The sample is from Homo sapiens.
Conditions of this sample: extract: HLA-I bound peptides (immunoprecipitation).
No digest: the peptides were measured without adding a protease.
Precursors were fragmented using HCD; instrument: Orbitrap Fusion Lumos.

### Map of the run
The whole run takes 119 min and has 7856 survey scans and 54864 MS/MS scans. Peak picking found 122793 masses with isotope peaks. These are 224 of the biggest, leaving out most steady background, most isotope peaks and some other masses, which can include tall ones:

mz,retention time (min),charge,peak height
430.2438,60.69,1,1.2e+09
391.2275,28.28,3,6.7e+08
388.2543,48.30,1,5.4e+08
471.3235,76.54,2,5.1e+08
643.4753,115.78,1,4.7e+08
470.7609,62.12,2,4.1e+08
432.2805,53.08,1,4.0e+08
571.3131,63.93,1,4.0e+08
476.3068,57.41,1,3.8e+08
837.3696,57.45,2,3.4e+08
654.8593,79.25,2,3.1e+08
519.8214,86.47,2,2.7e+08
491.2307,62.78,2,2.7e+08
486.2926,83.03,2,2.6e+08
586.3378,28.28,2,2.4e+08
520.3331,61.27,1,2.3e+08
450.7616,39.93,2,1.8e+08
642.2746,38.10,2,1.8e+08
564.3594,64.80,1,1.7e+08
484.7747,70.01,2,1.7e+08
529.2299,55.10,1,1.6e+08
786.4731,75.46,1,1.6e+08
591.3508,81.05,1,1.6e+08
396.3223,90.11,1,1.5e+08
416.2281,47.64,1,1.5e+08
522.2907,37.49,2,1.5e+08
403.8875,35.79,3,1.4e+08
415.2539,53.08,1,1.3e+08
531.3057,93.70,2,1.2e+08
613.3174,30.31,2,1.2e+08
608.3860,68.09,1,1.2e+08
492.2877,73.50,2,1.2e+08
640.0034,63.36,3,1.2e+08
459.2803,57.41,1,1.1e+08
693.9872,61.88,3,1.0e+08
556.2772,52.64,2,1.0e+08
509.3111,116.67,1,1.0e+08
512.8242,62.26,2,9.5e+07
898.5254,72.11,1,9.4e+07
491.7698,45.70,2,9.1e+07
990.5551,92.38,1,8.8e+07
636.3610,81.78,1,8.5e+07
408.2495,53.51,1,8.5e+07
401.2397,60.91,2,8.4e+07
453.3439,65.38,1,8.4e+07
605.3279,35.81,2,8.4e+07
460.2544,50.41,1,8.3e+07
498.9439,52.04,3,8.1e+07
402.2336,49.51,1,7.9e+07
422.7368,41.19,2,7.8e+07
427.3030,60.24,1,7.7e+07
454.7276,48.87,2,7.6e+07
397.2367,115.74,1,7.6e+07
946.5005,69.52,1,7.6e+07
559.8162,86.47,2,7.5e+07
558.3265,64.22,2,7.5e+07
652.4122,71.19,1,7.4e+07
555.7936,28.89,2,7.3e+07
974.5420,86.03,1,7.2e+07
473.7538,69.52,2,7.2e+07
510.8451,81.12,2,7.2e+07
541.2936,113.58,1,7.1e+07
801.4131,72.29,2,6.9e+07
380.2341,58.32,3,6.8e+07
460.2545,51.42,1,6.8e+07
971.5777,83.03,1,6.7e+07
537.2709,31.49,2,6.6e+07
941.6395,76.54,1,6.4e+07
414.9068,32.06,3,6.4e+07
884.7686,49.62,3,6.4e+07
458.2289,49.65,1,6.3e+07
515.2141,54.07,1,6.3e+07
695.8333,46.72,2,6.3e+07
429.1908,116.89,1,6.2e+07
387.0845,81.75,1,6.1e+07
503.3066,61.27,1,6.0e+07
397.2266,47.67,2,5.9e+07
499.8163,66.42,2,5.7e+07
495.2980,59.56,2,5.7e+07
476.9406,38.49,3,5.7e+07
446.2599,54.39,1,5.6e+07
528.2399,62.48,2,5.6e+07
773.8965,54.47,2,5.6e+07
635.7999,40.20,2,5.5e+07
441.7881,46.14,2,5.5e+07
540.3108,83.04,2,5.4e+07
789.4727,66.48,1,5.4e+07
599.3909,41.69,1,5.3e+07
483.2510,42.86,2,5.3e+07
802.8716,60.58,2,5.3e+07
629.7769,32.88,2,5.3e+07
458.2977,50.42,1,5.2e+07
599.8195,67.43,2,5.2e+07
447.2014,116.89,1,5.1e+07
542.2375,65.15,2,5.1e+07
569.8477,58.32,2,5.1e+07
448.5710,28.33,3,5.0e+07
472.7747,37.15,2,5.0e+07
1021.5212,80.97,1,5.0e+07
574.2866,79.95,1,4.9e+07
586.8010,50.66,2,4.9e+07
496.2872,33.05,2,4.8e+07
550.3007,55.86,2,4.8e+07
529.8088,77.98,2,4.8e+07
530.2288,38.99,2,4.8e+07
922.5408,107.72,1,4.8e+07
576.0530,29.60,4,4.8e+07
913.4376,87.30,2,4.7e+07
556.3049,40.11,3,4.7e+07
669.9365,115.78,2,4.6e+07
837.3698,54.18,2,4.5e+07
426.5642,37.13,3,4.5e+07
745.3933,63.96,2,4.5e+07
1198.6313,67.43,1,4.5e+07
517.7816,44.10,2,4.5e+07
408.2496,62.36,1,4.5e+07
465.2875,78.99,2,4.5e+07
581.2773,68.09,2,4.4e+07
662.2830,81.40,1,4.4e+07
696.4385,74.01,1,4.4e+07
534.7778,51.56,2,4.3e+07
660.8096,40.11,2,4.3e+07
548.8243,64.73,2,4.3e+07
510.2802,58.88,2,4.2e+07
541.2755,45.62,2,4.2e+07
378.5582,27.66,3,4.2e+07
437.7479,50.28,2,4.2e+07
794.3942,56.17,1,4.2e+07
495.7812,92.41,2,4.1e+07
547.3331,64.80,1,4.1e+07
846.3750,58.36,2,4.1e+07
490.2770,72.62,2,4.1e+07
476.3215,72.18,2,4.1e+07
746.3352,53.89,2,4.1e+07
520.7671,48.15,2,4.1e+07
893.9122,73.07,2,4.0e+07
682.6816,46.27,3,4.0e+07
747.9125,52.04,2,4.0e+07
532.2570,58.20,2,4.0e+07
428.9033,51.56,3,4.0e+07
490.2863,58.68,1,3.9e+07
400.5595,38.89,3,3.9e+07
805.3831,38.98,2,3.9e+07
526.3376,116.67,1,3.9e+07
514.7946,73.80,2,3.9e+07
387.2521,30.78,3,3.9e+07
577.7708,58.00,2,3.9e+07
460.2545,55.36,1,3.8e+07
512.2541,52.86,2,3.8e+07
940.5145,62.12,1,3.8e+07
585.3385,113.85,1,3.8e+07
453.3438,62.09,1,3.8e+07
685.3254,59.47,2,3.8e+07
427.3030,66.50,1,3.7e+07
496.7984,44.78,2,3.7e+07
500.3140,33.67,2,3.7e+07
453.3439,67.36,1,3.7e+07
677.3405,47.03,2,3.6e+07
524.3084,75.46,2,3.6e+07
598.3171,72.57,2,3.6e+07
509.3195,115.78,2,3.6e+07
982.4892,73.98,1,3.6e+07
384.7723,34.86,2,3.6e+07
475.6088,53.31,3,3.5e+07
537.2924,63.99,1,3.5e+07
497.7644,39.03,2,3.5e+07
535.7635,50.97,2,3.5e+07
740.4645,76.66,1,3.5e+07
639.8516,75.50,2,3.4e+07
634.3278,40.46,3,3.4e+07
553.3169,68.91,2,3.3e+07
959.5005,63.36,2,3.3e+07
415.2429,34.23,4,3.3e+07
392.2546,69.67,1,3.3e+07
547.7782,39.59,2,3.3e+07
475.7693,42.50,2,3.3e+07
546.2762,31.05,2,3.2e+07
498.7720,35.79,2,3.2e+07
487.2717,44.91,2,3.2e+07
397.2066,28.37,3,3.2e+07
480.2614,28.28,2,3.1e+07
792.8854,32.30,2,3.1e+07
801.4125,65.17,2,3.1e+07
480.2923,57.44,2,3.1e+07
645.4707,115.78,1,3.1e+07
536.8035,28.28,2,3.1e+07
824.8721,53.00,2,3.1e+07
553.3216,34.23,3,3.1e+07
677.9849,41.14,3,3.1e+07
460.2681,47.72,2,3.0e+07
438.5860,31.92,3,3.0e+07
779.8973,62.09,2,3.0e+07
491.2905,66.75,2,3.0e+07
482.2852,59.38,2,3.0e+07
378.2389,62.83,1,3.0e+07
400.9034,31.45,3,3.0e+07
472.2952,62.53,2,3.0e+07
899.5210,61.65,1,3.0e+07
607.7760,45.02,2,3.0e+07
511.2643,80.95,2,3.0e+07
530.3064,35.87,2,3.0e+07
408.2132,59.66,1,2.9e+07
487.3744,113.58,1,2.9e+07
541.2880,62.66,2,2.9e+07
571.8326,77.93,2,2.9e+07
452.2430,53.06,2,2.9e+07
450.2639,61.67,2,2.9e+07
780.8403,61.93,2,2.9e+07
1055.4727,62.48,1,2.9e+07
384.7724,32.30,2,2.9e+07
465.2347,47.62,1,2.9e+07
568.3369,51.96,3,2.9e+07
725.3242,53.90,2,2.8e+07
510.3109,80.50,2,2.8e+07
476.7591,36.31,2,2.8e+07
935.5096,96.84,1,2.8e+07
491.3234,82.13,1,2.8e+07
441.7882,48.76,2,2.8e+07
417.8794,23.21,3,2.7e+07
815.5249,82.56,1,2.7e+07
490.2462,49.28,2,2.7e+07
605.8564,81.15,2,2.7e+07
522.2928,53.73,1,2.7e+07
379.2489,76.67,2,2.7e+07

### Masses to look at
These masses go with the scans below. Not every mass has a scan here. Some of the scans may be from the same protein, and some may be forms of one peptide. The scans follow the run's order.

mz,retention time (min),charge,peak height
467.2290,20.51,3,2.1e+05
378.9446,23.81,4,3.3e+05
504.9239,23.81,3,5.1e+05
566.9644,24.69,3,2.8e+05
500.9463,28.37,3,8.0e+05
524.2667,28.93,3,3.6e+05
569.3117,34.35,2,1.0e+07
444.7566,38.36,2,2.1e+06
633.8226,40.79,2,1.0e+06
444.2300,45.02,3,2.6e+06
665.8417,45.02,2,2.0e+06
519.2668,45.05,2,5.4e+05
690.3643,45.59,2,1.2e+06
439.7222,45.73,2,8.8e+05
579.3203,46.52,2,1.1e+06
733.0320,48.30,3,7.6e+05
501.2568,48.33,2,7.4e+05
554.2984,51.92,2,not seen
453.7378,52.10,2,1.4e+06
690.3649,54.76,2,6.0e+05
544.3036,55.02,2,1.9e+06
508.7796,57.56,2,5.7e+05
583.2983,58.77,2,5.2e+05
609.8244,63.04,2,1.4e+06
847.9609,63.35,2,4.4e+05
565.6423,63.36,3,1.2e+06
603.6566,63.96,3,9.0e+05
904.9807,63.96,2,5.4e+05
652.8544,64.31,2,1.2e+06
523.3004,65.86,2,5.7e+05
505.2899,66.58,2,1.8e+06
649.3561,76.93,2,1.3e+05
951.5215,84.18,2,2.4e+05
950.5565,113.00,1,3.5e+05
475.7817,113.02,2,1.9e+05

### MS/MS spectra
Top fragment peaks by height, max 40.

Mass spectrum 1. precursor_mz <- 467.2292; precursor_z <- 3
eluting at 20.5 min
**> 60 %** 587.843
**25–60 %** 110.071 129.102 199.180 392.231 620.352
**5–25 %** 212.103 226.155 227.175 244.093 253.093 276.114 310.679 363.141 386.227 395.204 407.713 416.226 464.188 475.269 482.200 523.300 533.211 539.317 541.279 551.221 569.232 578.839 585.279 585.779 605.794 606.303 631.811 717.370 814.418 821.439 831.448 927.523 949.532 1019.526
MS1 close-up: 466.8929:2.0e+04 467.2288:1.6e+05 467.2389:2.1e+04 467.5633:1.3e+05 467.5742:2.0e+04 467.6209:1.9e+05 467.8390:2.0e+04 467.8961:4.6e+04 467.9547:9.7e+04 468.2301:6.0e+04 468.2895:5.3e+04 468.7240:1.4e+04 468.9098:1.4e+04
Peak identities: y3 = 395.204, y4 = 523.300, y5 = 620.352, y5^2 = 310.679, y7 = 831.448, y7^2 = 416.226, y9 = 1019.526, y11^2 = 631.811, b2 = 253.093, b4 = 482.200, b5 = 569.232, y6-NH3 = 717.370, y7-NH3 = 814.418, y7-NH3^2 = 407.713, b3-H2O = 363.141, b4-H2O = 464.188, b5-H2O = 551.221, b5-H2O^2 = 276.114, internal PN = 212.103, internal PK = 226.155, internal DQ = 244.093, imm H = 110.071
Top candidate: HDQTSPNPKYRG (very strong, 99%)
Source protein: Tricarboxylate transport protein, mitochondrial (SLC25A1, P53007)

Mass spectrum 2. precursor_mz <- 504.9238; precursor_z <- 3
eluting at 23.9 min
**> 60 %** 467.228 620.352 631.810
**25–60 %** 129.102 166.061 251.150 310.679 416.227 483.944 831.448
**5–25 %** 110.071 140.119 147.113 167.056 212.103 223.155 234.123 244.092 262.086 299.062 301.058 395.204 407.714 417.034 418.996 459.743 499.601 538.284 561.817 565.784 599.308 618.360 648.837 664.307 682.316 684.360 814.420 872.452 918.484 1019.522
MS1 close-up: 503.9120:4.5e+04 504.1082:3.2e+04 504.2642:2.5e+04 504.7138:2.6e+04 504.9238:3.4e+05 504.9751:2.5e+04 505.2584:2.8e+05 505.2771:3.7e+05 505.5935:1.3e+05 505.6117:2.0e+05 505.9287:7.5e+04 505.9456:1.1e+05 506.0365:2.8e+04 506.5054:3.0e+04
Compared with scan 1, this peptide measures about 113.08 Da heavier. The peaks in common include that scan's y3, y5, y5^2, y7, y7^2, y9 and y11^2. Moved by the same mass: scan 1's b5 to 682.316 (b6 here).
Peak identities: y3 = 395.204, y5 = 620.352, y5^2 = 310.679, y7 = 831.448, y7^2 = 416.227, y8 = 918.484, y8^2 = 459.743, y9 = 1019.522, y11^2 = 631.810, y12^3 = 467.228, b2 = 251.150, b6 = 682.316, y7-NH3 = 814.420, y7-NH3^2 = 407.714, y10-NH3^2 = 565.784, b6-H2O = 664.307, a2 = 223.155, internal PN = 212.103, internal DQ = 244.092, imm H = 110.071
Top candidate: IHDQTSPNPKYRG (very strong, 99%)
Source protein: Tricarboxylate transport protein, mitochondrial (SLC25A1, P53007)

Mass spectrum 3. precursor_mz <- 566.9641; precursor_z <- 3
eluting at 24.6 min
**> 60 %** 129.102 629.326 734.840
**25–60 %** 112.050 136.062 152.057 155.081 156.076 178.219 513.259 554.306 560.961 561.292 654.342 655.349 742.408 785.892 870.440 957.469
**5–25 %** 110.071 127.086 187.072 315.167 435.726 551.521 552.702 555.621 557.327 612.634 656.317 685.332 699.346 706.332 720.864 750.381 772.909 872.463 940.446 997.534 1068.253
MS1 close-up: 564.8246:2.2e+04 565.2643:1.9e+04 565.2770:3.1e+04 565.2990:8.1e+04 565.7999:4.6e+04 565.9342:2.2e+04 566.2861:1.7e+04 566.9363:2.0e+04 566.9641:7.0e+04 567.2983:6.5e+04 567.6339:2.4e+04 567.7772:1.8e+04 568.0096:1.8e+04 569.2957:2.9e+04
Peak identities: y1 = 156.076, y5 = 554.306, y6 = 655.349, y8 = 870.440, y8^2 = 435.726, y9 = 957.469, y14^2 = 750.381, y15^2 = 785.892, b6 = 629.326, b6^2 = 315.167, b7 = 742.408, y9-NH3 = 940.446, precursor-H2O^3 = 560.961, precursor-NH3^3 = 561.292, imm H = 110.071
Top candidate: KATAEQISSQTGNKVH (very strong, 99%)
Source protein: 2,4-dienoyl-CoA reductase [(3E)-enoyl-CoA-producing], mitochondrial (DECR1, Q16698)

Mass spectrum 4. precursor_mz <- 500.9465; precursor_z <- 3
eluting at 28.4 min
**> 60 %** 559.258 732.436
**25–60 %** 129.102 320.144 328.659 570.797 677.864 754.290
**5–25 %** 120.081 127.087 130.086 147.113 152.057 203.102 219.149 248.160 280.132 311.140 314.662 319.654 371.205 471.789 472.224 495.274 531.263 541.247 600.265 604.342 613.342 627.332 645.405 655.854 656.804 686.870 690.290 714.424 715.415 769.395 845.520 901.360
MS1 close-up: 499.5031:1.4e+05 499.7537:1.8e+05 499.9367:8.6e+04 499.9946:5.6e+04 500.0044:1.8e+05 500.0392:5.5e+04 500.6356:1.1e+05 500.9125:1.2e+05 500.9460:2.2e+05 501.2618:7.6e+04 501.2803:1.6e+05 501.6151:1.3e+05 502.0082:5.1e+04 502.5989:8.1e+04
Peak identities: y1 = 147.113, y2 = 248.160, y5 = 645.405, y6 = 732.436, y7 = 845.520, y8^2 = 471.789, b5 = 472.224, b6 = 559.258, b6^2 = 280.132, b7^2 = 328.659, b8 = 769.395, b11^2 = 570.797, b13^2 = 677.864, y1-H2O = 129.102, y1-NH3 = 130.086, y6-H2O = 714.424, y6-NH3 = 715.415, b6-H2O = 541.247, b7-H2O^2 = 319.654, b7-NH3^2 = 320.144, a6 = 531.263, precursor-NH3^3 = 495.274
Top candidate: SGRGNSPISQRITK (very strong, 99%)
Source protein: Cytochrome P450 2C8 (CYP2C8, P10632)

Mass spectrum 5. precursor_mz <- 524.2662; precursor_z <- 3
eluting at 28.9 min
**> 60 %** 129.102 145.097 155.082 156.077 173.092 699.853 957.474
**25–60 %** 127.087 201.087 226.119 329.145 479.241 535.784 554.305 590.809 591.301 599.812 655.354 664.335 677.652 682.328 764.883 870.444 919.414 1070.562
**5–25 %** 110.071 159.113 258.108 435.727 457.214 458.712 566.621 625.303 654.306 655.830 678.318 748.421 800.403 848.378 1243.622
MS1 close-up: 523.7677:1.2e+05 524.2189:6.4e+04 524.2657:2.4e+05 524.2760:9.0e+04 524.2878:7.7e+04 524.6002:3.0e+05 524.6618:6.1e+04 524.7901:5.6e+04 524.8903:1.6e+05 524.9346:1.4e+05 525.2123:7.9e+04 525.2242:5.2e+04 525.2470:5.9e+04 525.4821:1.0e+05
Against scan 3, the neutral mass is about 128.09 Da lighter. Shared peaks include that scan's y1, y5, y6, y8, y8^2 and y9.
Peak identities: y1 = 156.077, y5 = 554.305, y6 = 655.354, y8 = 870.444, y8^2 = 435.727, y9 = 957.474, y9^2 = 479.241, y10 = 1070.562, y10^2 = 535.784, y11^2 = 599.812, y12^2 = 664.335, y13^2 = 699.853, b2 = 173.092, y11-H2O^2 = 590.809, y11-NH3^2 = 591.301, b2-H2O = 155.082, b3-H2O = 226.119, a2 = 145.097, internal AE = 201.087, internal EQ = 258.108, internal AEQ = 329.145, imm H = 110.071
Top candidate: ATAEQISSQTGNKVH (very strong, 99%)
Source protein: 2,4-dienoyl-CoA reductase [(3E)-enoyl-CoA-producing], mitochondrial (DECR1, Q16698)

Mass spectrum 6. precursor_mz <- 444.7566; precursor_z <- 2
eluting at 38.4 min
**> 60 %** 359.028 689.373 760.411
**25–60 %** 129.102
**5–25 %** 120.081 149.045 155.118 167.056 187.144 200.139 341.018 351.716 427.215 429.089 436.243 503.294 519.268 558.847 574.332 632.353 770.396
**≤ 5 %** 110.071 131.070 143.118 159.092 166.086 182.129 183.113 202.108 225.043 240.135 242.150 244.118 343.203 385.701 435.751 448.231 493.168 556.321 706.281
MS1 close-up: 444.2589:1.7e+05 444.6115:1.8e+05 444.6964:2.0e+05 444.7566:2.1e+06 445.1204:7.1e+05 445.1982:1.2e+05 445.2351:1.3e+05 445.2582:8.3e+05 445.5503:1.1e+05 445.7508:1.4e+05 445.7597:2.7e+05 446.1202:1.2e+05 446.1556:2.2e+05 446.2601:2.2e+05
Peak identities: y3 = 448.231, y4 = 519.268, y5 = 632.353, y6 = 689.373, y7 = 760.411, b2 = 200.139, b2-H2O = 182.129, b2-NH3 = 183.113, b3-NH3 = 240.135, precursor-H2O^2 = 435.751, precursor-NH3^2 = 436.243, internal AGL = 242.150, imm W = 159.092
Top candidate: KAGLASRW (very strong, 99%)
Source protein: Amyloid beta A4 precursor protein-binding family B member 1-interacting protein (APBB1IP, Q7Z5R6)

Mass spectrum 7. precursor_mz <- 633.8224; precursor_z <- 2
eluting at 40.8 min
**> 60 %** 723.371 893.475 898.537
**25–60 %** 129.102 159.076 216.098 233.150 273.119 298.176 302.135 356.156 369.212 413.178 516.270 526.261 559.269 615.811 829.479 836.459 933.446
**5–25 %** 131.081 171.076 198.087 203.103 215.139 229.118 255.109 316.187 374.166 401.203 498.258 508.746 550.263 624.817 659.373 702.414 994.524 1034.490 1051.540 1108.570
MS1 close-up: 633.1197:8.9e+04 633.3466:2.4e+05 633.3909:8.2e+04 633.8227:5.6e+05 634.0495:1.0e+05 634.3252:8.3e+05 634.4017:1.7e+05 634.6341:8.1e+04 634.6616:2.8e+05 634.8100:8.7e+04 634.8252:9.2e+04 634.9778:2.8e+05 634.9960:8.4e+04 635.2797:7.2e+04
Peak identities: y2 = 233.150, y7 = 723.371, y8 = 836.459, y9 = 893.475, y10 = 994.524, y11 = 1051.540, y12 = 1108.570, b2 = 159.076, b3 = 216.098, b4 = 273.119, b5 = 374.166, b11 = 933.446, b12 = 1034.490, y2-H2O = 215.139, y3-H2O = 316.187, y7-CH4SO = 659.373, y9-CH4SO = 829.479, b3-H2O = 198.087, b4-H2O = 255.109, b5-H2O = 356.156, b6-H2O = 413.178, b7-H2O = 526.261, b12-H2O^2 = 508.746, b13-H2O^2 = 559.269, a2 = 131.081, precursor-H2O^2 = 624.817, internal TT = 203.103
Top candidate: TGGGTGLGKGM[Oxidation]TTL (very strong, 99%)
Source protein: 2,4-dienoyl-CoA reductase [(3E)-enoyl-CoA-producing], mitochondrial (DECR1, Q16698)

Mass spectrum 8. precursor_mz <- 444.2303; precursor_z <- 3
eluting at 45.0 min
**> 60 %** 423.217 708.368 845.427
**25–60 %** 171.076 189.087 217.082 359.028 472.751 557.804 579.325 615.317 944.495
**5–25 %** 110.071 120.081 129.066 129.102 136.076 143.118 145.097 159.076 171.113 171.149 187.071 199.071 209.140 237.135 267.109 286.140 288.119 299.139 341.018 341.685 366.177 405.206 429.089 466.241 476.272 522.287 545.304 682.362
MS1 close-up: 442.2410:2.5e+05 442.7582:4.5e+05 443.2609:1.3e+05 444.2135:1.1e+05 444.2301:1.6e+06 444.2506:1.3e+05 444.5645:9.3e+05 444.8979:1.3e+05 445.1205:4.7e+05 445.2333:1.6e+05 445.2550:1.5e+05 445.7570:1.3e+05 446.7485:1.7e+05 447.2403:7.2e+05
Peak identities: y3 = 466.241, y4 = 579.325, y5 = 708.368, y6 = 845.427, y6^2 = 423.217, y7 = 944.495, y7^2 = 472.751, y8^2 = 522.287, y9^2 = 557.804, y10^2 = 615.317, b2 = 217.082, b3 = 288.119, b2-H2O = 199.071, a2 = 189.087, internal AV-CO = 143.118, internal DA-CO = 159.076, internal AV = 171.113, internal DA = 187.071, internal VH-CO = 209.140, internal VH = 237.135, internal HE = 267.109, internal DAV = 286.140, internal VHE = 366.177, imm H = 110.071, imm Y = 136.076
Top candidate: TDAVVHEIQRY (very strong, 99%)
Source protein: Cytochrome P450 2C8 (CYP2C8, P10632) (or a close relative)

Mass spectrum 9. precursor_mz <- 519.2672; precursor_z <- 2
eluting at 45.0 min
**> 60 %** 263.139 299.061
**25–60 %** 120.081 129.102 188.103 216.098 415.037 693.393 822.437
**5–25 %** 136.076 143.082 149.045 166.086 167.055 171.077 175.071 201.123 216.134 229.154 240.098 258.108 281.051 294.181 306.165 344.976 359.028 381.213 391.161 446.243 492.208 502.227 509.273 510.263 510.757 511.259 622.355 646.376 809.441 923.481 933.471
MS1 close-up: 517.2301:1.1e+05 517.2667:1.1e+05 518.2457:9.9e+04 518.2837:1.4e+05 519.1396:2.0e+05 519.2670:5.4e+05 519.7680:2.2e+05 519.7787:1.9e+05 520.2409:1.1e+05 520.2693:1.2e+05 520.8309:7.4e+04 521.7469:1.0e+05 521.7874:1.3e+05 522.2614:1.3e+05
Peak identities: y1 = 166.086, y2 = 294.181, y3 = 381.213, y4 = 509.273, y5 = 622.355, y6 = 693.393, y7 = 822.437, y8 = 923.481, b2 = 216.098, a2 = 188.103, precursor-H2O^2 = 510.263, precursor-NH3^2 = 510.757, imm F = 120.081
Top candidate: NTEALQSKF (very strong, 99%)
Source protein: 2,4-dienoyl-CoA reductase [(3E)-enoyl-CoA-producing], mitochondrial (DECR1, Q16698)

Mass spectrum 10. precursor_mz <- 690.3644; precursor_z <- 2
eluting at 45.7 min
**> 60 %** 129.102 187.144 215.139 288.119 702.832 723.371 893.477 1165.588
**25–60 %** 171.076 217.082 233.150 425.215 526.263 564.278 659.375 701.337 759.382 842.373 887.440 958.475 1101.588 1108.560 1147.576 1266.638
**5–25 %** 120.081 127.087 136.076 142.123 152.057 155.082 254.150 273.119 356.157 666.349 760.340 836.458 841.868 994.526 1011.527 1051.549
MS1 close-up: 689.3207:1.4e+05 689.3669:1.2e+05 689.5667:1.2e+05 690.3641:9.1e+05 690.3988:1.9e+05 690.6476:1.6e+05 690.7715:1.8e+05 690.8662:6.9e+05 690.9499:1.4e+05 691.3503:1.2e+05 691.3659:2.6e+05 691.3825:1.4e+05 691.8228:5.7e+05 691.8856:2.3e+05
Relative to scan 7, this peptide measures about 113.08 Da heavier. Shared peaks include that scan's y2, y7, y8, y9, y10, y11 and y12. Shifted by that mass: that scan's b12 to 1147.576 (b13 here).
Peak identities: y2 = 233.150, y6 = 666.349, y7 = 723.371, y8 = 836.458, y9 = 893.477, y10 = 994.526, y11 = 1051.549, y12 = 1108.560, y13 = 1165.588, y14 = 1266.638, b2 = 215.139, b13 = 1147.576, y7-CH4SO = 659.375, y13-CH4SO = 1101.588, b3-H2O = 254.150, b7-H2O = 526.263, a2 = 187.144, internal TGGG = 273.119
Top candidate: ITGGGTGLGKGM[Oxidation]TTL (very strong, 99%)
Source protein: 2,4-dienoyl-CoA reductase [(3E)-enoyl-CoA-producing], mitochondrial (DECR1, Q16698)

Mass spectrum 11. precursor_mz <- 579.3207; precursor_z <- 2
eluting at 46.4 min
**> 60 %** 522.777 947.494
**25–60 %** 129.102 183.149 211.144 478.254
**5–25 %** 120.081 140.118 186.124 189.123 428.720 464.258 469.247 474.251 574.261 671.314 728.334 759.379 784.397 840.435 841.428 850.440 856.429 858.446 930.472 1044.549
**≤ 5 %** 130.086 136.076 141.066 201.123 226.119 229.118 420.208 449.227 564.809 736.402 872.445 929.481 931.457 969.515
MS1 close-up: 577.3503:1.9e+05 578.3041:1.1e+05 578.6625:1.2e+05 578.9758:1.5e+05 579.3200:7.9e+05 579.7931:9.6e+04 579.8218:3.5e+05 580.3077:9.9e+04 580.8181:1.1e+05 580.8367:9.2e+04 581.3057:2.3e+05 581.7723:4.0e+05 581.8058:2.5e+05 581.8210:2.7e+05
Peak identities: y2 = 189.123, y7 = 736.402, y8 = 850.440, y9 = 947.494, y9^2 = 474.251, y10 = 1044.549, y10^2 = 522.777, b2 = 211.144, b7 = 784.397, b8 = 841.428, b9 = 969.515, y9-H2O = 929.481, y9-NH3 = 930.472, a2 = 183.149, internal GK = 186.124, internal PNSFQ = 574.261, internal PPNSFQ = 671.314, imm F = 120.081
Top candidate: LPPNSFQGKVA (very strong, 99%)
Source protein: 2,4-dienoyl-CoA reductase [(3E)-enoyl-CoA-producing], mitochondrial (DECR1, Q16698)

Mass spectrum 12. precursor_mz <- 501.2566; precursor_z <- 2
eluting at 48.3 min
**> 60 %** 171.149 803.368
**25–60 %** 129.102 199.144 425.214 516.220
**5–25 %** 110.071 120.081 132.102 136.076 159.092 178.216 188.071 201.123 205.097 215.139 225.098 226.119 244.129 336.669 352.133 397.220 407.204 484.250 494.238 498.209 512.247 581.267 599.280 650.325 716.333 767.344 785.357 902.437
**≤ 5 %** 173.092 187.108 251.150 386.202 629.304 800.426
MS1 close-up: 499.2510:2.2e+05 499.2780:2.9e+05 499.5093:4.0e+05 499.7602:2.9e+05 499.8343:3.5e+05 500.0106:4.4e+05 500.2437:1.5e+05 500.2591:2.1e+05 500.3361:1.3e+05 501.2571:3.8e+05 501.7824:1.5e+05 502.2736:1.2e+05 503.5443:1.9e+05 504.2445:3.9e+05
Peak identities: y1 = 205.097, y4 = 516.220, y5 = 629.304, y6 = 716.333, y7 = 803.368, y8 = 902.437, b2 = 199.144, y4-H2O = 498.209, y7-H2O = 785.357, a2 = 171.149, internal VS = 187.108, internal SI = 201.123, internal HS = 225.098, internal IH = 251.150, internal SSIH = 425.214, imm H = 110.071, imm W = 159.092
Top candidate: VVSSIHSSW (very strong, 99%)
Source protein: Transmembrane channel-like protein 8 (TMC8, Q8IU68)

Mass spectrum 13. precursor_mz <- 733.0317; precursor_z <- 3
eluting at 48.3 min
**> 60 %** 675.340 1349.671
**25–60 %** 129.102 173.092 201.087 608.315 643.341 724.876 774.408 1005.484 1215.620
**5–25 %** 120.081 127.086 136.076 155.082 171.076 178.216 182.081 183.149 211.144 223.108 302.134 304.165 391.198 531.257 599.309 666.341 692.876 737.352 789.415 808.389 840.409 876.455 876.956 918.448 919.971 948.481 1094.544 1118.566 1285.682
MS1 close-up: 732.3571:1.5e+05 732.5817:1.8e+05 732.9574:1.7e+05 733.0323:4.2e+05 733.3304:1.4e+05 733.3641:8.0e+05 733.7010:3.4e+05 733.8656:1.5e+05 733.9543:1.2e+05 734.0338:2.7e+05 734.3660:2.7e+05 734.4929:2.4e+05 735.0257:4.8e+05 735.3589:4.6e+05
Peak identities: y7 = 737.352, y8 = 808.389, y11 = 1094.544, y14 = 1349.671, y14^2 = 675.340, y15^2 = 724.876, y16^2 = 774.408, y18^2 = 876.455, y19^2 = 919.971, y20^2 = 948.481, b2 = 201.087, b3 = 302.134, y1-H2O = 129.102, y14-CH4SO = 1285.682, y14-CH4SO^2 = 643.341, y14-H2O^2 = 666.341, y15-CH4SO^2 = 692.876, a2 = 173.092, internal GFV = 304.165, internal SGFV = 391.198, imm F = 120.081, y18^2 isotope = 876.956
Top candidate: AETGSGFVVPSASAKAGVEAM[Oxidation]SK (strong, 90%)
Source protein: 2,4-dienoyl-CoA reductase [(3E)-enoyl-CoA-producing], mitochondrial (DECR1, Q16698)

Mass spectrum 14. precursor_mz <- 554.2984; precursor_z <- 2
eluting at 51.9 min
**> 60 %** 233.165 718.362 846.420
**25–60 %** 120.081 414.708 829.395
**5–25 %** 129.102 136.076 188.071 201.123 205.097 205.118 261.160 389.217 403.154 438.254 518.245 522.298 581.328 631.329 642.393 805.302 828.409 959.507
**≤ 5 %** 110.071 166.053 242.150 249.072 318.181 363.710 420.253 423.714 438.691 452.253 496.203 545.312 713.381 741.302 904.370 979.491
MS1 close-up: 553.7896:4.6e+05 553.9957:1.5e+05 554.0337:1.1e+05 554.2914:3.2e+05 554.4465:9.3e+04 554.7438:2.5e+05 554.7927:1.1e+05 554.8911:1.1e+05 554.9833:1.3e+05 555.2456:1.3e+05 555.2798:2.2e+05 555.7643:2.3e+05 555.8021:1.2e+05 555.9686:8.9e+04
Peak identities: y1 = 205.097, y2 = 318.181, y8 = 979.491, b8^2 = 452.253, precursor-CH4SO^2 = 522.298
Top candidate: KADKVTM[Oxidation]LW (strong, 90%)
Source protein: Eukaryotic translation initiation factor 2A (EIF2A, Q9BY44)

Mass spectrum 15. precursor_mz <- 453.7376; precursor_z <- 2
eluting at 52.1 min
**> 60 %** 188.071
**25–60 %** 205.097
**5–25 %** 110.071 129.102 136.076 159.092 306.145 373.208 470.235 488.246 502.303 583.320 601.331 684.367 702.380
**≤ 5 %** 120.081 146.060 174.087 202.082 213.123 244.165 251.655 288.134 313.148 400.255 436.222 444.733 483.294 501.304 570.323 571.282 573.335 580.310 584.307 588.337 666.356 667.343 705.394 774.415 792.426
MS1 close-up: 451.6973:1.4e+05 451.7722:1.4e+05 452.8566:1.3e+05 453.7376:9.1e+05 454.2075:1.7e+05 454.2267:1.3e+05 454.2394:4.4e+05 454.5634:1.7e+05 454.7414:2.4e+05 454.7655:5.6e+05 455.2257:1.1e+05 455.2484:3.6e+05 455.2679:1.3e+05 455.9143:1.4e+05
Peak identities: y1 = 205.097, y2 = 306.145, y6 = 705.394, y7 = 792.426, b2 = 202.082, b5 = 488.246, b6 = 601.331, b7 = 702.380, y2-H2O = 288.134, y7-H2O = 774.415, b3-NH3 = 313.148, b5-H2O = 470.235, b6-H2O = 583.320, b6-NH3 = 584.307, b7-H2O = 684.367, a2 = 174.087, a6 = 573.335, precursor-H2O^2 = 444.733, internal SALT = 373.208, internal KSAL = 400.255, imm W = 159.092
Top candidate: NSKSALTW (very strong, 99%)
Source protein: Macrophage mannose receptor 1 (MRC1, P22897)

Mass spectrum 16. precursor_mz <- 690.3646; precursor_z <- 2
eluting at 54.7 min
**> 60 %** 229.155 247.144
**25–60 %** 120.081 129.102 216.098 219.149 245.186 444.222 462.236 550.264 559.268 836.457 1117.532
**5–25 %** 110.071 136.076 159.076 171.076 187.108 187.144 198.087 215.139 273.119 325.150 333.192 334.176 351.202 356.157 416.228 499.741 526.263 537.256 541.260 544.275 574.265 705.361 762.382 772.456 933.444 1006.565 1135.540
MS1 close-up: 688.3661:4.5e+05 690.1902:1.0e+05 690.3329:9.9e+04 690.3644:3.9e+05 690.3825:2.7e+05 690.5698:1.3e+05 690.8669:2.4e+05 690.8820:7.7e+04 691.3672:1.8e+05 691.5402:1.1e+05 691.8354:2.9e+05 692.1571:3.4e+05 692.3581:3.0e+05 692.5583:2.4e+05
Relative to scan 7, this peptide measures about 113.08 Da heavier. Recurring here: scan 7's b2, b3, b4 and b11. Shifted by that mass: that scan's y7 to 836.457 (y8 here), y9 to 1006.565 (y10 here).
Peak identities: y2 = 245.186, y8 = 836.457, y10 = 1006.565, b2 = 159.076, b3 = 216.098, b4 = 273.119, b7 = 544.275, b11 = 933.444, b13 = 1135.540, y8-CH4SO = 772.456, b3-H2O = 198.087, b5-H2O = 356.157, b7-H2O = 526.263, b13-H2O = 1117.532, b13-H2O^2 = 559.268
Top candidate: TGGGTGLGKGM[Oxidation]TTLL (very strong, 99%)
Source protein: 2,4-dienoyl-CoA reductase [(3E)-enoyl-CoA-producing], mitochondrial (DECR1, Q16698)

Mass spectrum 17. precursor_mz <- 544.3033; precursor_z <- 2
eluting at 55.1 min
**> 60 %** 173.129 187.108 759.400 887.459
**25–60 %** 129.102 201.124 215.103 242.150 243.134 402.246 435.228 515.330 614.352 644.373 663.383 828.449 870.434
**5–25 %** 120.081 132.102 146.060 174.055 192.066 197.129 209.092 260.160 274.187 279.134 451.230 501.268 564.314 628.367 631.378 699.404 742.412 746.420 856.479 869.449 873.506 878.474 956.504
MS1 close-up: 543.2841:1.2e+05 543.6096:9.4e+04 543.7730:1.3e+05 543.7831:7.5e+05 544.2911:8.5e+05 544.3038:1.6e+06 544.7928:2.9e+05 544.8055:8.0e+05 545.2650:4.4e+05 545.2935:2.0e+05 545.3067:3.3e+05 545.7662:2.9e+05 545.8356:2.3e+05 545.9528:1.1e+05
Peak identities: y1 = 132.102, y2 = 260.160, y8 = 873.506, b2 = 215.103, b6 = 628.367, b7 = 699.404, b8 = 828.449, b9 = 956.504, y2-H2O = 242.150, y2-NH3 = 243.134, y7-H2O = 742.412, y8-NH3 = 856.479, a2 = 187.108
Top candidate: DVLKATAEQI (very strong, 99%)
Source protein: 2,4-dienoyl-CoA reductase [(3E)-enoyl-CoA-producing], mitochondrial (DECR1, Q16698)

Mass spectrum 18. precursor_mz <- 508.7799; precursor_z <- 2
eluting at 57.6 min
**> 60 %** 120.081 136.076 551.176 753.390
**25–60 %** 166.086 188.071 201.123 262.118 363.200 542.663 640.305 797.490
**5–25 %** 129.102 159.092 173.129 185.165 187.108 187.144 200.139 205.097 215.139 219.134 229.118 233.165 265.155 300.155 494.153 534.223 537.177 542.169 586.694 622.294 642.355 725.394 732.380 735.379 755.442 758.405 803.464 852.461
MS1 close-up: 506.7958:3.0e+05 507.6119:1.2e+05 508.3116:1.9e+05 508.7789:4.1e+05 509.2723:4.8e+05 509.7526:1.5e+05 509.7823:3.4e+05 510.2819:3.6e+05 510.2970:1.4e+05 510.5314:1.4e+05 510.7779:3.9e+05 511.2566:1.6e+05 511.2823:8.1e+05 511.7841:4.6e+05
Peak identities: y1 = 205.097, y2 = 262.118, b2 = 200.139, b6 = 642.355, b7 = 755.442, imm W = 159.092
Top candidate: KAQSQVLGW (strong, 90%)
Source protein: Calcium homeostasis modulator protein 6 (CALHM6, Q5R3K3)

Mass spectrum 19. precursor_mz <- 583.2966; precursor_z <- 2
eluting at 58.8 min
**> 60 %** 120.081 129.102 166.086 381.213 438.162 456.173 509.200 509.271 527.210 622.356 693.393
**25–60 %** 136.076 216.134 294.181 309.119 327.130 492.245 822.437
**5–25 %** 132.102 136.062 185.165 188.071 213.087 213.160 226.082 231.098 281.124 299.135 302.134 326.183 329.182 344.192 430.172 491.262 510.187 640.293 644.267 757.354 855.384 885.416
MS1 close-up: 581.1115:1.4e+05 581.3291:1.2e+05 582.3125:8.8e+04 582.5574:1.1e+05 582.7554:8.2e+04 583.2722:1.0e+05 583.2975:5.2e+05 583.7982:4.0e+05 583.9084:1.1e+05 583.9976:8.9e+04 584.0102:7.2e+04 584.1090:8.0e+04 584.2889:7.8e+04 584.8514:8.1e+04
Against scan 9, the neutral mass is about 128.06 Da heavier. Shared peaks include scan 9's y1, y2, y3, y4, y5, y6 and y7.
Peak identities: y1 = 166.086, y2 = 294.181, y3 = 381.213, y4 = 509.271, y5 = 622.356, y6 = 693.393, y7 = 822.437, y4-H2O = 491.262, y4-NH3 = 492.245, b2-NH3 = 226.082, b3-NH3 = 327.130, b4-NH3 = 456.173, b5-NH3 = 527.210, b6-NH3 = 640.293, b8-NH3 = 855.384, internal TE-H2O = 213.087, internal SK = 216.134, internal TE = 231.098, internal TEA = 302.134, internal QSK-H2O = 326.183, internal LQS = 329.182, internal QSK = 344.192, imm F = 120.081
Top candidate: QNTEALQSKF (very strong, 99%)
Source protein: 2,4-dienoyl-CoA reductase [(3E)-enoyl-CoA-producing], mitochondrial (DECR1, Q16698)

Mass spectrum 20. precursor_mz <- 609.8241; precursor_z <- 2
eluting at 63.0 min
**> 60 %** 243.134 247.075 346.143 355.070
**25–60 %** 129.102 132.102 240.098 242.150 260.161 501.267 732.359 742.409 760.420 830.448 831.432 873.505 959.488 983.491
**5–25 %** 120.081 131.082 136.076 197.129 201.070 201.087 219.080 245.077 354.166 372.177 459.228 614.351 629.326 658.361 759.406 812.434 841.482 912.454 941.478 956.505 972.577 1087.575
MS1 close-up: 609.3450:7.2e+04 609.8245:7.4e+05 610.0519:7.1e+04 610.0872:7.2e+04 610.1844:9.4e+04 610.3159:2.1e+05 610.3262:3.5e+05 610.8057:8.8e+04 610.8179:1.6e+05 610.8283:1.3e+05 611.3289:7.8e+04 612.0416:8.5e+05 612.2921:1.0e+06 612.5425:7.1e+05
Relative to scan 17, the neutral mass is about 131.04 Da heavier. Shared peaks include that scan's y1, y2 and y8. Shifted by that mass: that scan's b2 to 346.143 (b3 here), b6 to 759.406 (b7 here), b7 to 830.448 (b8 here), b8 to 959.488 (b9 here).
Peak identities: y1 = 132.102, y2 = 260.161, y7 = 760.420, y8 = 873.505, y9 = 972.577, b2 = 247.075, b3 = 346.143, b4 = 459.228, b6 = 658.361, b7 = 759.406, b8 = 830.448, b9 = 959.488, y2-H2O = 242.150, y2-NH3 = 243.134, y3-NH3 = 372.177, y7-H2O = 742.409, b8-H2O = 812.434, b9-H2O = 941.478, a2 = 219.080, internal AE = 201.087
Top candidate: MDVLKATAEQI (very strong, 99%)
Source protein: 2,4-dienoyl-CoA reductase [(3E)-enoyl-CoA-producing], mitochondrial (DECR1, Q16698)

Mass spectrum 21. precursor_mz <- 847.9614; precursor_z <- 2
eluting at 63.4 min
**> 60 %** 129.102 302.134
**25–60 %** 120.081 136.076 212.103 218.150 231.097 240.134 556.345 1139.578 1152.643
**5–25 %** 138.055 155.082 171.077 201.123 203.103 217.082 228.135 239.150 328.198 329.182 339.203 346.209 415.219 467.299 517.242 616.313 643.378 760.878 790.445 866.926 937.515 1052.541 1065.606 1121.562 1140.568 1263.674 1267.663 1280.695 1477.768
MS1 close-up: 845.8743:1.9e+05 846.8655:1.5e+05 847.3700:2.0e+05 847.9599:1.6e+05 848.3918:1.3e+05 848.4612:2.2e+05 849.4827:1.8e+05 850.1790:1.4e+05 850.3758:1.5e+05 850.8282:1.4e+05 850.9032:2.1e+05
Peak identities: y2 = 218.150, y3 = 346.209, y5 = 556.345, y6 = 643.378, y7 = 790.445, y8 = 937.515, y9 = 1065.606, y10 = 1152.643, y11 = 1280.695, b2 = 231.097, b3 = 302.134, b4 = 415.219, b9 = 1052.541, b10 = 1139.578, b13 = 1477.768, y2-NH3 = 201.123, y3-H2O = 328.198, y3-NH3 = 329.182, y11-NH3 = 1263.674, b10-H2O = 1121.562, a2 = 203.103, internal PLQ = 339.203, internal PLQK = 467.299, imm F = 120.081
Top candidate: TEALQSKFFSPLQKA (very strong, 99%)
Source protein: 2,4-dienoyl-CoA reductase [(3E)-enoyl-CoA-producing], mitochondrial (DECR1, Q16698)

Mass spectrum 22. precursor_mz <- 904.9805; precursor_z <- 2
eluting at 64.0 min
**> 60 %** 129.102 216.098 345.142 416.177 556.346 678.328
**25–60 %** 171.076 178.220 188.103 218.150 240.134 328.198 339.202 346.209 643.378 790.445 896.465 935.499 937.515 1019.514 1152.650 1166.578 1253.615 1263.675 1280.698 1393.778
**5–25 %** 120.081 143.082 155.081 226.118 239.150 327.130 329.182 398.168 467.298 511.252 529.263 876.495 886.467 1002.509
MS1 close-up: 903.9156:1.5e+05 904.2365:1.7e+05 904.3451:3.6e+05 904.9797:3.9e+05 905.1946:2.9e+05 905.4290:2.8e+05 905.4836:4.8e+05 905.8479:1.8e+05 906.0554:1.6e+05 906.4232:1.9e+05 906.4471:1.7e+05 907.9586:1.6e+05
Against scan 21, the neutral mass is about 114.04 Da heavier. Recurring here: that scan's y2, y3, y5, y6, y7, y8, y10 and y11. Shifted by that mass: that scan's b2 to 345.142 (b3 here), b3 to 416.177 (b4 here), b4 to 529.263 (b5 here), b9 to 1166.578 (b10 here), b10 to 1253.615 (b11 here).
Peak identities: y2 = 218.150, y3 = 346.209, y5 = 556.346, y6 = 643.378, y7 = 790.445, y8 = 937.515, y10 = 1152.650, y11 = 1280.698, y12 = 1393.778, b2 = 216.098, b3 = 345.142, b4 = 416.177, b5 = 529.263, b9 = 1019.514, b10 = 1166.578, b11 = 1253.615, y3-H2O = 328.198, y3-NH3 = 329.182, y11-NH3 = 1263.675, b3-H2O = 327.130, b4-H2O = 398.168, b5-H2O = 511.252, a2 = 188.103, precursor-NH3^2 = 896.465, internal PLQ = 339.202, internal PLQK = 467.298, imm F = 120.081
Top candidate: NTEALQSKFFSPLQKA (very strong, 99%)
Source protein: 2,4-dienoyl-CoA reductase [(3E)-enoyl-CoA-producing], mitochondrial (DECR1, Q16698)

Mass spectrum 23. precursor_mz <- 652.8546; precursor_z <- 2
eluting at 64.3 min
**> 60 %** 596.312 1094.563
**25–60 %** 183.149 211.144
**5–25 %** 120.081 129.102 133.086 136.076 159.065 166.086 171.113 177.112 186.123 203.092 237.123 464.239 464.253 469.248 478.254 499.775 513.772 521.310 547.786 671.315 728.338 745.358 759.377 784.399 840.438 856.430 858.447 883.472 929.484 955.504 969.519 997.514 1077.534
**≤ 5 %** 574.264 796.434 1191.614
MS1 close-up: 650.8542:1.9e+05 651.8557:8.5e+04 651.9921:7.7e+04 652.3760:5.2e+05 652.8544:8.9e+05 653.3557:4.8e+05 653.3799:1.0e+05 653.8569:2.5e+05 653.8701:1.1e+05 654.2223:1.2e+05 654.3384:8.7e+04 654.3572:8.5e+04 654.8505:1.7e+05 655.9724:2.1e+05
Relative to scan 11, this peptide measures about 147.07 Da heavier. Shared peaks include that scan's b2, b7 and b9. Shifted by that mass, divided by the ion's charge: scan 11's y7 to 883.472 (y8 here), y8 to 997.514 (y9 here), y9 to 1094.563 (y10 here), y9^2 to 547.786 (y10^2 here), y10 to 1191.614 (y11 here).
Peak identities: y1 = 166.086, y2 = 237.123, y5 = 521.310, y7 = 796.434, y8 = 883.472, y9 = 997.514, y10 = 1094.563, y10^2 = 547.786, y11 = 1191.614, y11^2 = 596.312, b2 = 211.144, b7 = 784.399, b9 = 969.519, y10-NH3 = 1077.534, a2 = 183.149, internal VA = 171.113, internal GK = 186.123, internal PNSFQ = 574.264, internal PPNSFQ = 671.315, imm F = 120.081
Top candidate: LPPNSFQGKVAF (very strong, 99%)
Source protein: 2,4-dienoyl-CoA reductase [(3E)-enoyl-CoA-producing], mitochondrial (DECR1, Q16698)

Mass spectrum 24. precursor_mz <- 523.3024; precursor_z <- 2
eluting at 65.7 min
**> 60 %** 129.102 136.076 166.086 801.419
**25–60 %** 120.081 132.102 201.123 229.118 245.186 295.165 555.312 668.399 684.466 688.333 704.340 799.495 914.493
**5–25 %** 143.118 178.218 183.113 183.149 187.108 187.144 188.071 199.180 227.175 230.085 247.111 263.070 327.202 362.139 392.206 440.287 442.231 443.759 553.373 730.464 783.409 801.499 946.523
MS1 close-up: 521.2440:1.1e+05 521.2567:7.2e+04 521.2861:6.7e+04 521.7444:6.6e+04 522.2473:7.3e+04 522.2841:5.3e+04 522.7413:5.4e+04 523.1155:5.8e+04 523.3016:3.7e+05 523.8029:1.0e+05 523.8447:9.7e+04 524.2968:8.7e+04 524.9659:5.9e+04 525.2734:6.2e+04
Peak identities: y1 = 132.102, y2 = 245.186, y6 = 684.466, y7 = 799.495, y8 = 946.523, b2 = 247.111, b3 = 362.139, b6 = 688.333, b7 = 801.419, y2-H2O = 227.175, b2-CH4SO = 183.113, b7-H2O = 783.409, b7-H2O^2 = 392.206, internal PTK = 327.202, internal PTKI = 440.287, internal DPTK = 442.231, internal PTKIL = 553.373
Top candidate: VM[Oxidation]DPTKILI (very strong, 99%)
Source protein: PAN2-PAN3 deadenylation complex subunit PAN3 (PAN3, Q58A45)

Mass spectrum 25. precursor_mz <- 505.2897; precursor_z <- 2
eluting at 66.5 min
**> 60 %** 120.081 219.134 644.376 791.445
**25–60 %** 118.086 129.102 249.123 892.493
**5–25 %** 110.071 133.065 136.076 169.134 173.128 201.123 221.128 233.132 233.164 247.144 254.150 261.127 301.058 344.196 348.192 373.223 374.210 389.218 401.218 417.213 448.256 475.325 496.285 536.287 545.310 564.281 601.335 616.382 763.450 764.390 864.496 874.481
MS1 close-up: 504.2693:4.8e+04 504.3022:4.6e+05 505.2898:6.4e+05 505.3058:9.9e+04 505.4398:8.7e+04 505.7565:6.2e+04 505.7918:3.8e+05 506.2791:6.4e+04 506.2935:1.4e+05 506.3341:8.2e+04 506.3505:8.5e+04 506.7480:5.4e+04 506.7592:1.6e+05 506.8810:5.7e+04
Peak identities: y1 = 118.086, y2 = 219.134, b4 = 448.256, b5 = 545.310, b6 = 644.376, b7 = 791.445, b8 = 892.493, y2-H2O = 201.123, y3-H2O = 348.192, y6-H2O = 601.335, b3-H2O = 373.223, b3-NH3 = 374.210, b8-H2O = 874.481, a6 = 616.382, a7 = 763.450, a8 = 864.496, precursor-H2O^2 = 496.285, internal FT-CO = 221.128, internal VF = 247.144, internal FT = 249.123, internal GPV = 254.150, internal PVF = 344.196, internal GPVF = 401.218, internal VYGP = 417.213, imm F = 120.081, imm Y = 136.076
Top candidate: KVYGPVFTV (very strong, 99%)
Source protein: Cytochrome P450 2C8 (CYP2C8, P10632) (or a close relative)

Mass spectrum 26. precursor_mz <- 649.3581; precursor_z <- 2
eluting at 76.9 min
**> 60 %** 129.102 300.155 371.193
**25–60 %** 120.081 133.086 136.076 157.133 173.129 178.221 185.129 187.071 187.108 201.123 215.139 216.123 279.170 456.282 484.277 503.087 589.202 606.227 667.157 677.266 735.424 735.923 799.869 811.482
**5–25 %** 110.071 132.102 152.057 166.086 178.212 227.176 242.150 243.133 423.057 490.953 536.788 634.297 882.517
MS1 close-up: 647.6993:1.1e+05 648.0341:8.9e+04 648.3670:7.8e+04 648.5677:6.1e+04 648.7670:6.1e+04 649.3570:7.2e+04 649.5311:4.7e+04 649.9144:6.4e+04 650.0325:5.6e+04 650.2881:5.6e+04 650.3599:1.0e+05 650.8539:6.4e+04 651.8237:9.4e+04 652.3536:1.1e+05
Peak identities: no assignments
Top candidate: not identified

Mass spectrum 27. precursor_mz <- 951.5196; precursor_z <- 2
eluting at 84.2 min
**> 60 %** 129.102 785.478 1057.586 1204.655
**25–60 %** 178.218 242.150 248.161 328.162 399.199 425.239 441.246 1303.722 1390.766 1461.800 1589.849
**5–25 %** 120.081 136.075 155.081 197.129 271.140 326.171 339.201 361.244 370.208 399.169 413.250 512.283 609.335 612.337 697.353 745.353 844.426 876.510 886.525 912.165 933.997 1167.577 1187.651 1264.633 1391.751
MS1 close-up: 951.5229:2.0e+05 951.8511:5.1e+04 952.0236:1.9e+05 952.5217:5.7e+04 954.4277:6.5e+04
Peak identities: y2 = 248.161, y3 = 361.244, y7 = 785.478, y8 = 886.525, y10 = 1057.586, y11 = 1204.655, y12 = 1303.722, y13 = 1390.766, y14 = 1461.800, y16 = 1589.849, b3 = 242.150, b5 = 370.208, b6 = 441.246, b7 = 512.283, a6 = 413.250, internal AGAA = 271.140, internal PLD = 326.171, internal PLDV = 425.239, imm F = 120.081
Top candidate: GAIAGAASVFGNTPLDVIKT (very strong, 99%)
Source protein: Tricarboxylate transport protein, mitochondrial (SLC25A1, P53007)

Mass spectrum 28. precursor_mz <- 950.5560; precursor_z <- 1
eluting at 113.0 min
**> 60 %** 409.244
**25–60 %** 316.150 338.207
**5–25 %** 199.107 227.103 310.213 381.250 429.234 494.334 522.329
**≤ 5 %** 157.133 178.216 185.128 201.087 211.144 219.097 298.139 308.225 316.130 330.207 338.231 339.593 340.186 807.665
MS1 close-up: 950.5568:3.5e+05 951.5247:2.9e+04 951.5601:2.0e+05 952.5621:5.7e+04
Peak identities: y2 = 219.097, y3 = 316.150, y4 = 429.234, b3 = 338.207, b4 = 409.244, b5 = 522.329, y2-H2O = 201.087, y3-H2O = 298.139, a3 = 310.213, a4 = 381.250, a5 = 494.334, internal LA-CO = 157.133, internal LA = 185.128, internal PE-CO = 199.107, internal LP = 211.144, internal PE = 227.103, internal LPE = 340.186
Top candidate: [Gln->pyro-Glu]-QLLAILPEA (very strong, 99%)
Source protein: SCAN domain-containing protein 1 (SCAND1, P57086)

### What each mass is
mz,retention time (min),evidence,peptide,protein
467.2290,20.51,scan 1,HDQTSPNPKYRG,SLC25A1
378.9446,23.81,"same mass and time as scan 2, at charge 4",IHDQTSPNPKYRG,SLC25A1
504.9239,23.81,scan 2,IHDQTSPNPKYRG,SLC25A1
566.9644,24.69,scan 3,KATAEQISSQTGNKVH,DECR1
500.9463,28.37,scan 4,SGRGNSPISQRITK,CYP2C8
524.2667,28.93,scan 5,ATAEQISSQTGNKVH,DECR1
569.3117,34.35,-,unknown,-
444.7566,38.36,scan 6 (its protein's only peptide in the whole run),KAGLASRW,APBB1IP (rests on one peptide)
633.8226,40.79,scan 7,TGGGTGLGKGM[Oxidation]TTL,DECR1
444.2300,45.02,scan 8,TDAVVHEIQRY,CYP2C8 (or a close relative)
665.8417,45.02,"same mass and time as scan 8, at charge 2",TDAVVHEIQRY,CYP2C8 (or a close relative)
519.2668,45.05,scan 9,NTEALQSKF,DECR1
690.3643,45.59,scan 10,ITGGGTGLGKGM[Oxidation]TTL,DECR1
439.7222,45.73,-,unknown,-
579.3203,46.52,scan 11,LPPNSFQGKVA,DECR1
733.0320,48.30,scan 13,AETGSGFVVPSASAKAGVEAM[Oxidation]SK,DECR1
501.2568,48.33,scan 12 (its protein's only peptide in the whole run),VVSSIHSSW,TMC8 (rests on one peptide)
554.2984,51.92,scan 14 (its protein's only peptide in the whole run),KADKVTM[Oxidation]LW,EIF2A (rests on one peptide)
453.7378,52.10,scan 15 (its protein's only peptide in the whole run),NSKSALTW,MRC1 (rests on one peptide)
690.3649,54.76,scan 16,TGGGTGLGKGM[Oxidation]TTLL,DECR1
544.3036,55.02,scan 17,DVLKATAEQI,DECR1
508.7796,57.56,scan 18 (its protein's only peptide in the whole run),KAQSQVLGW,CALHM6 (rests on one peptide)
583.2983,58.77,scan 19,QNTEALQSKF,DECR1
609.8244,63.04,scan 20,MDVLKATAEQI,DECR1
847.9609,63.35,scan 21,TEALQSKFFSPLQKA,DECR1
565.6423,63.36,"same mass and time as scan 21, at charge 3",TEALQSKFFSPLQKA,DECR1
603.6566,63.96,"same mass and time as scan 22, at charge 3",NTEALQSKFFSPLQKA,DECR1
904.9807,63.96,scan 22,NTEALQSKFFSPLQKA,DECR1
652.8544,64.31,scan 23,LPPNSFQGKVAF,DECR1
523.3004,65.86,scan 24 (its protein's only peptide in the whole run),VM[Oxidation]DPTKILI,PAN3 (rests on one peptide)
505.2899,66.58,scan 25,KVYGPVFTV,CYP2C8 (or a close relative)
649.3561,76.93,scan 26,unknown,-
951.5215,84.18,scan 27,GAIAGAASVFGNTPLDVIKT,SLC25A1
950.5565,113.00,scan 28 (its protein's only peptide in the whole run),[Gln->pyro-Glu]-QLLAILPEA,SCAND1 (rests on one peptide)
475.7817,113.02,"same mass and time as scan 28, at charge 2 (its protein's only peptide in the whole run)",[Gln->pyro-Glu]-QLLAILPEA,SCAND1 (rests on one peptide)

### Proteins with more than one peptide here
- Scans 1, 2 and 27: 3 peptides of Tricarboxylate transport protein, mitochondrial (SLC25A1, P53007). These scans cover residues 151-163 and 227-246 of its 311 residues.
- Scans 3, 5, 7, 9, 10, 11, 13, 16, 17, 19, 20, 21, 22 and 23: 14 peptides of 2,4-dienoyl-CoA reductase [(3E)-enoyl-CoA-producing], mitochondrial (DECR1, Q16698). These scans cover residues 34-50, 52-79, 93-112 and 200-222 of its 335 residues.
- Scans 4, 8 and 25: 3 peptides of Cytochrome P450 2C8 (CYP2C8, P10632). These scans cover residues 59-67, 95-108 and 348-358 of its 490 residues. 2 of the peptides could also come from a close relative.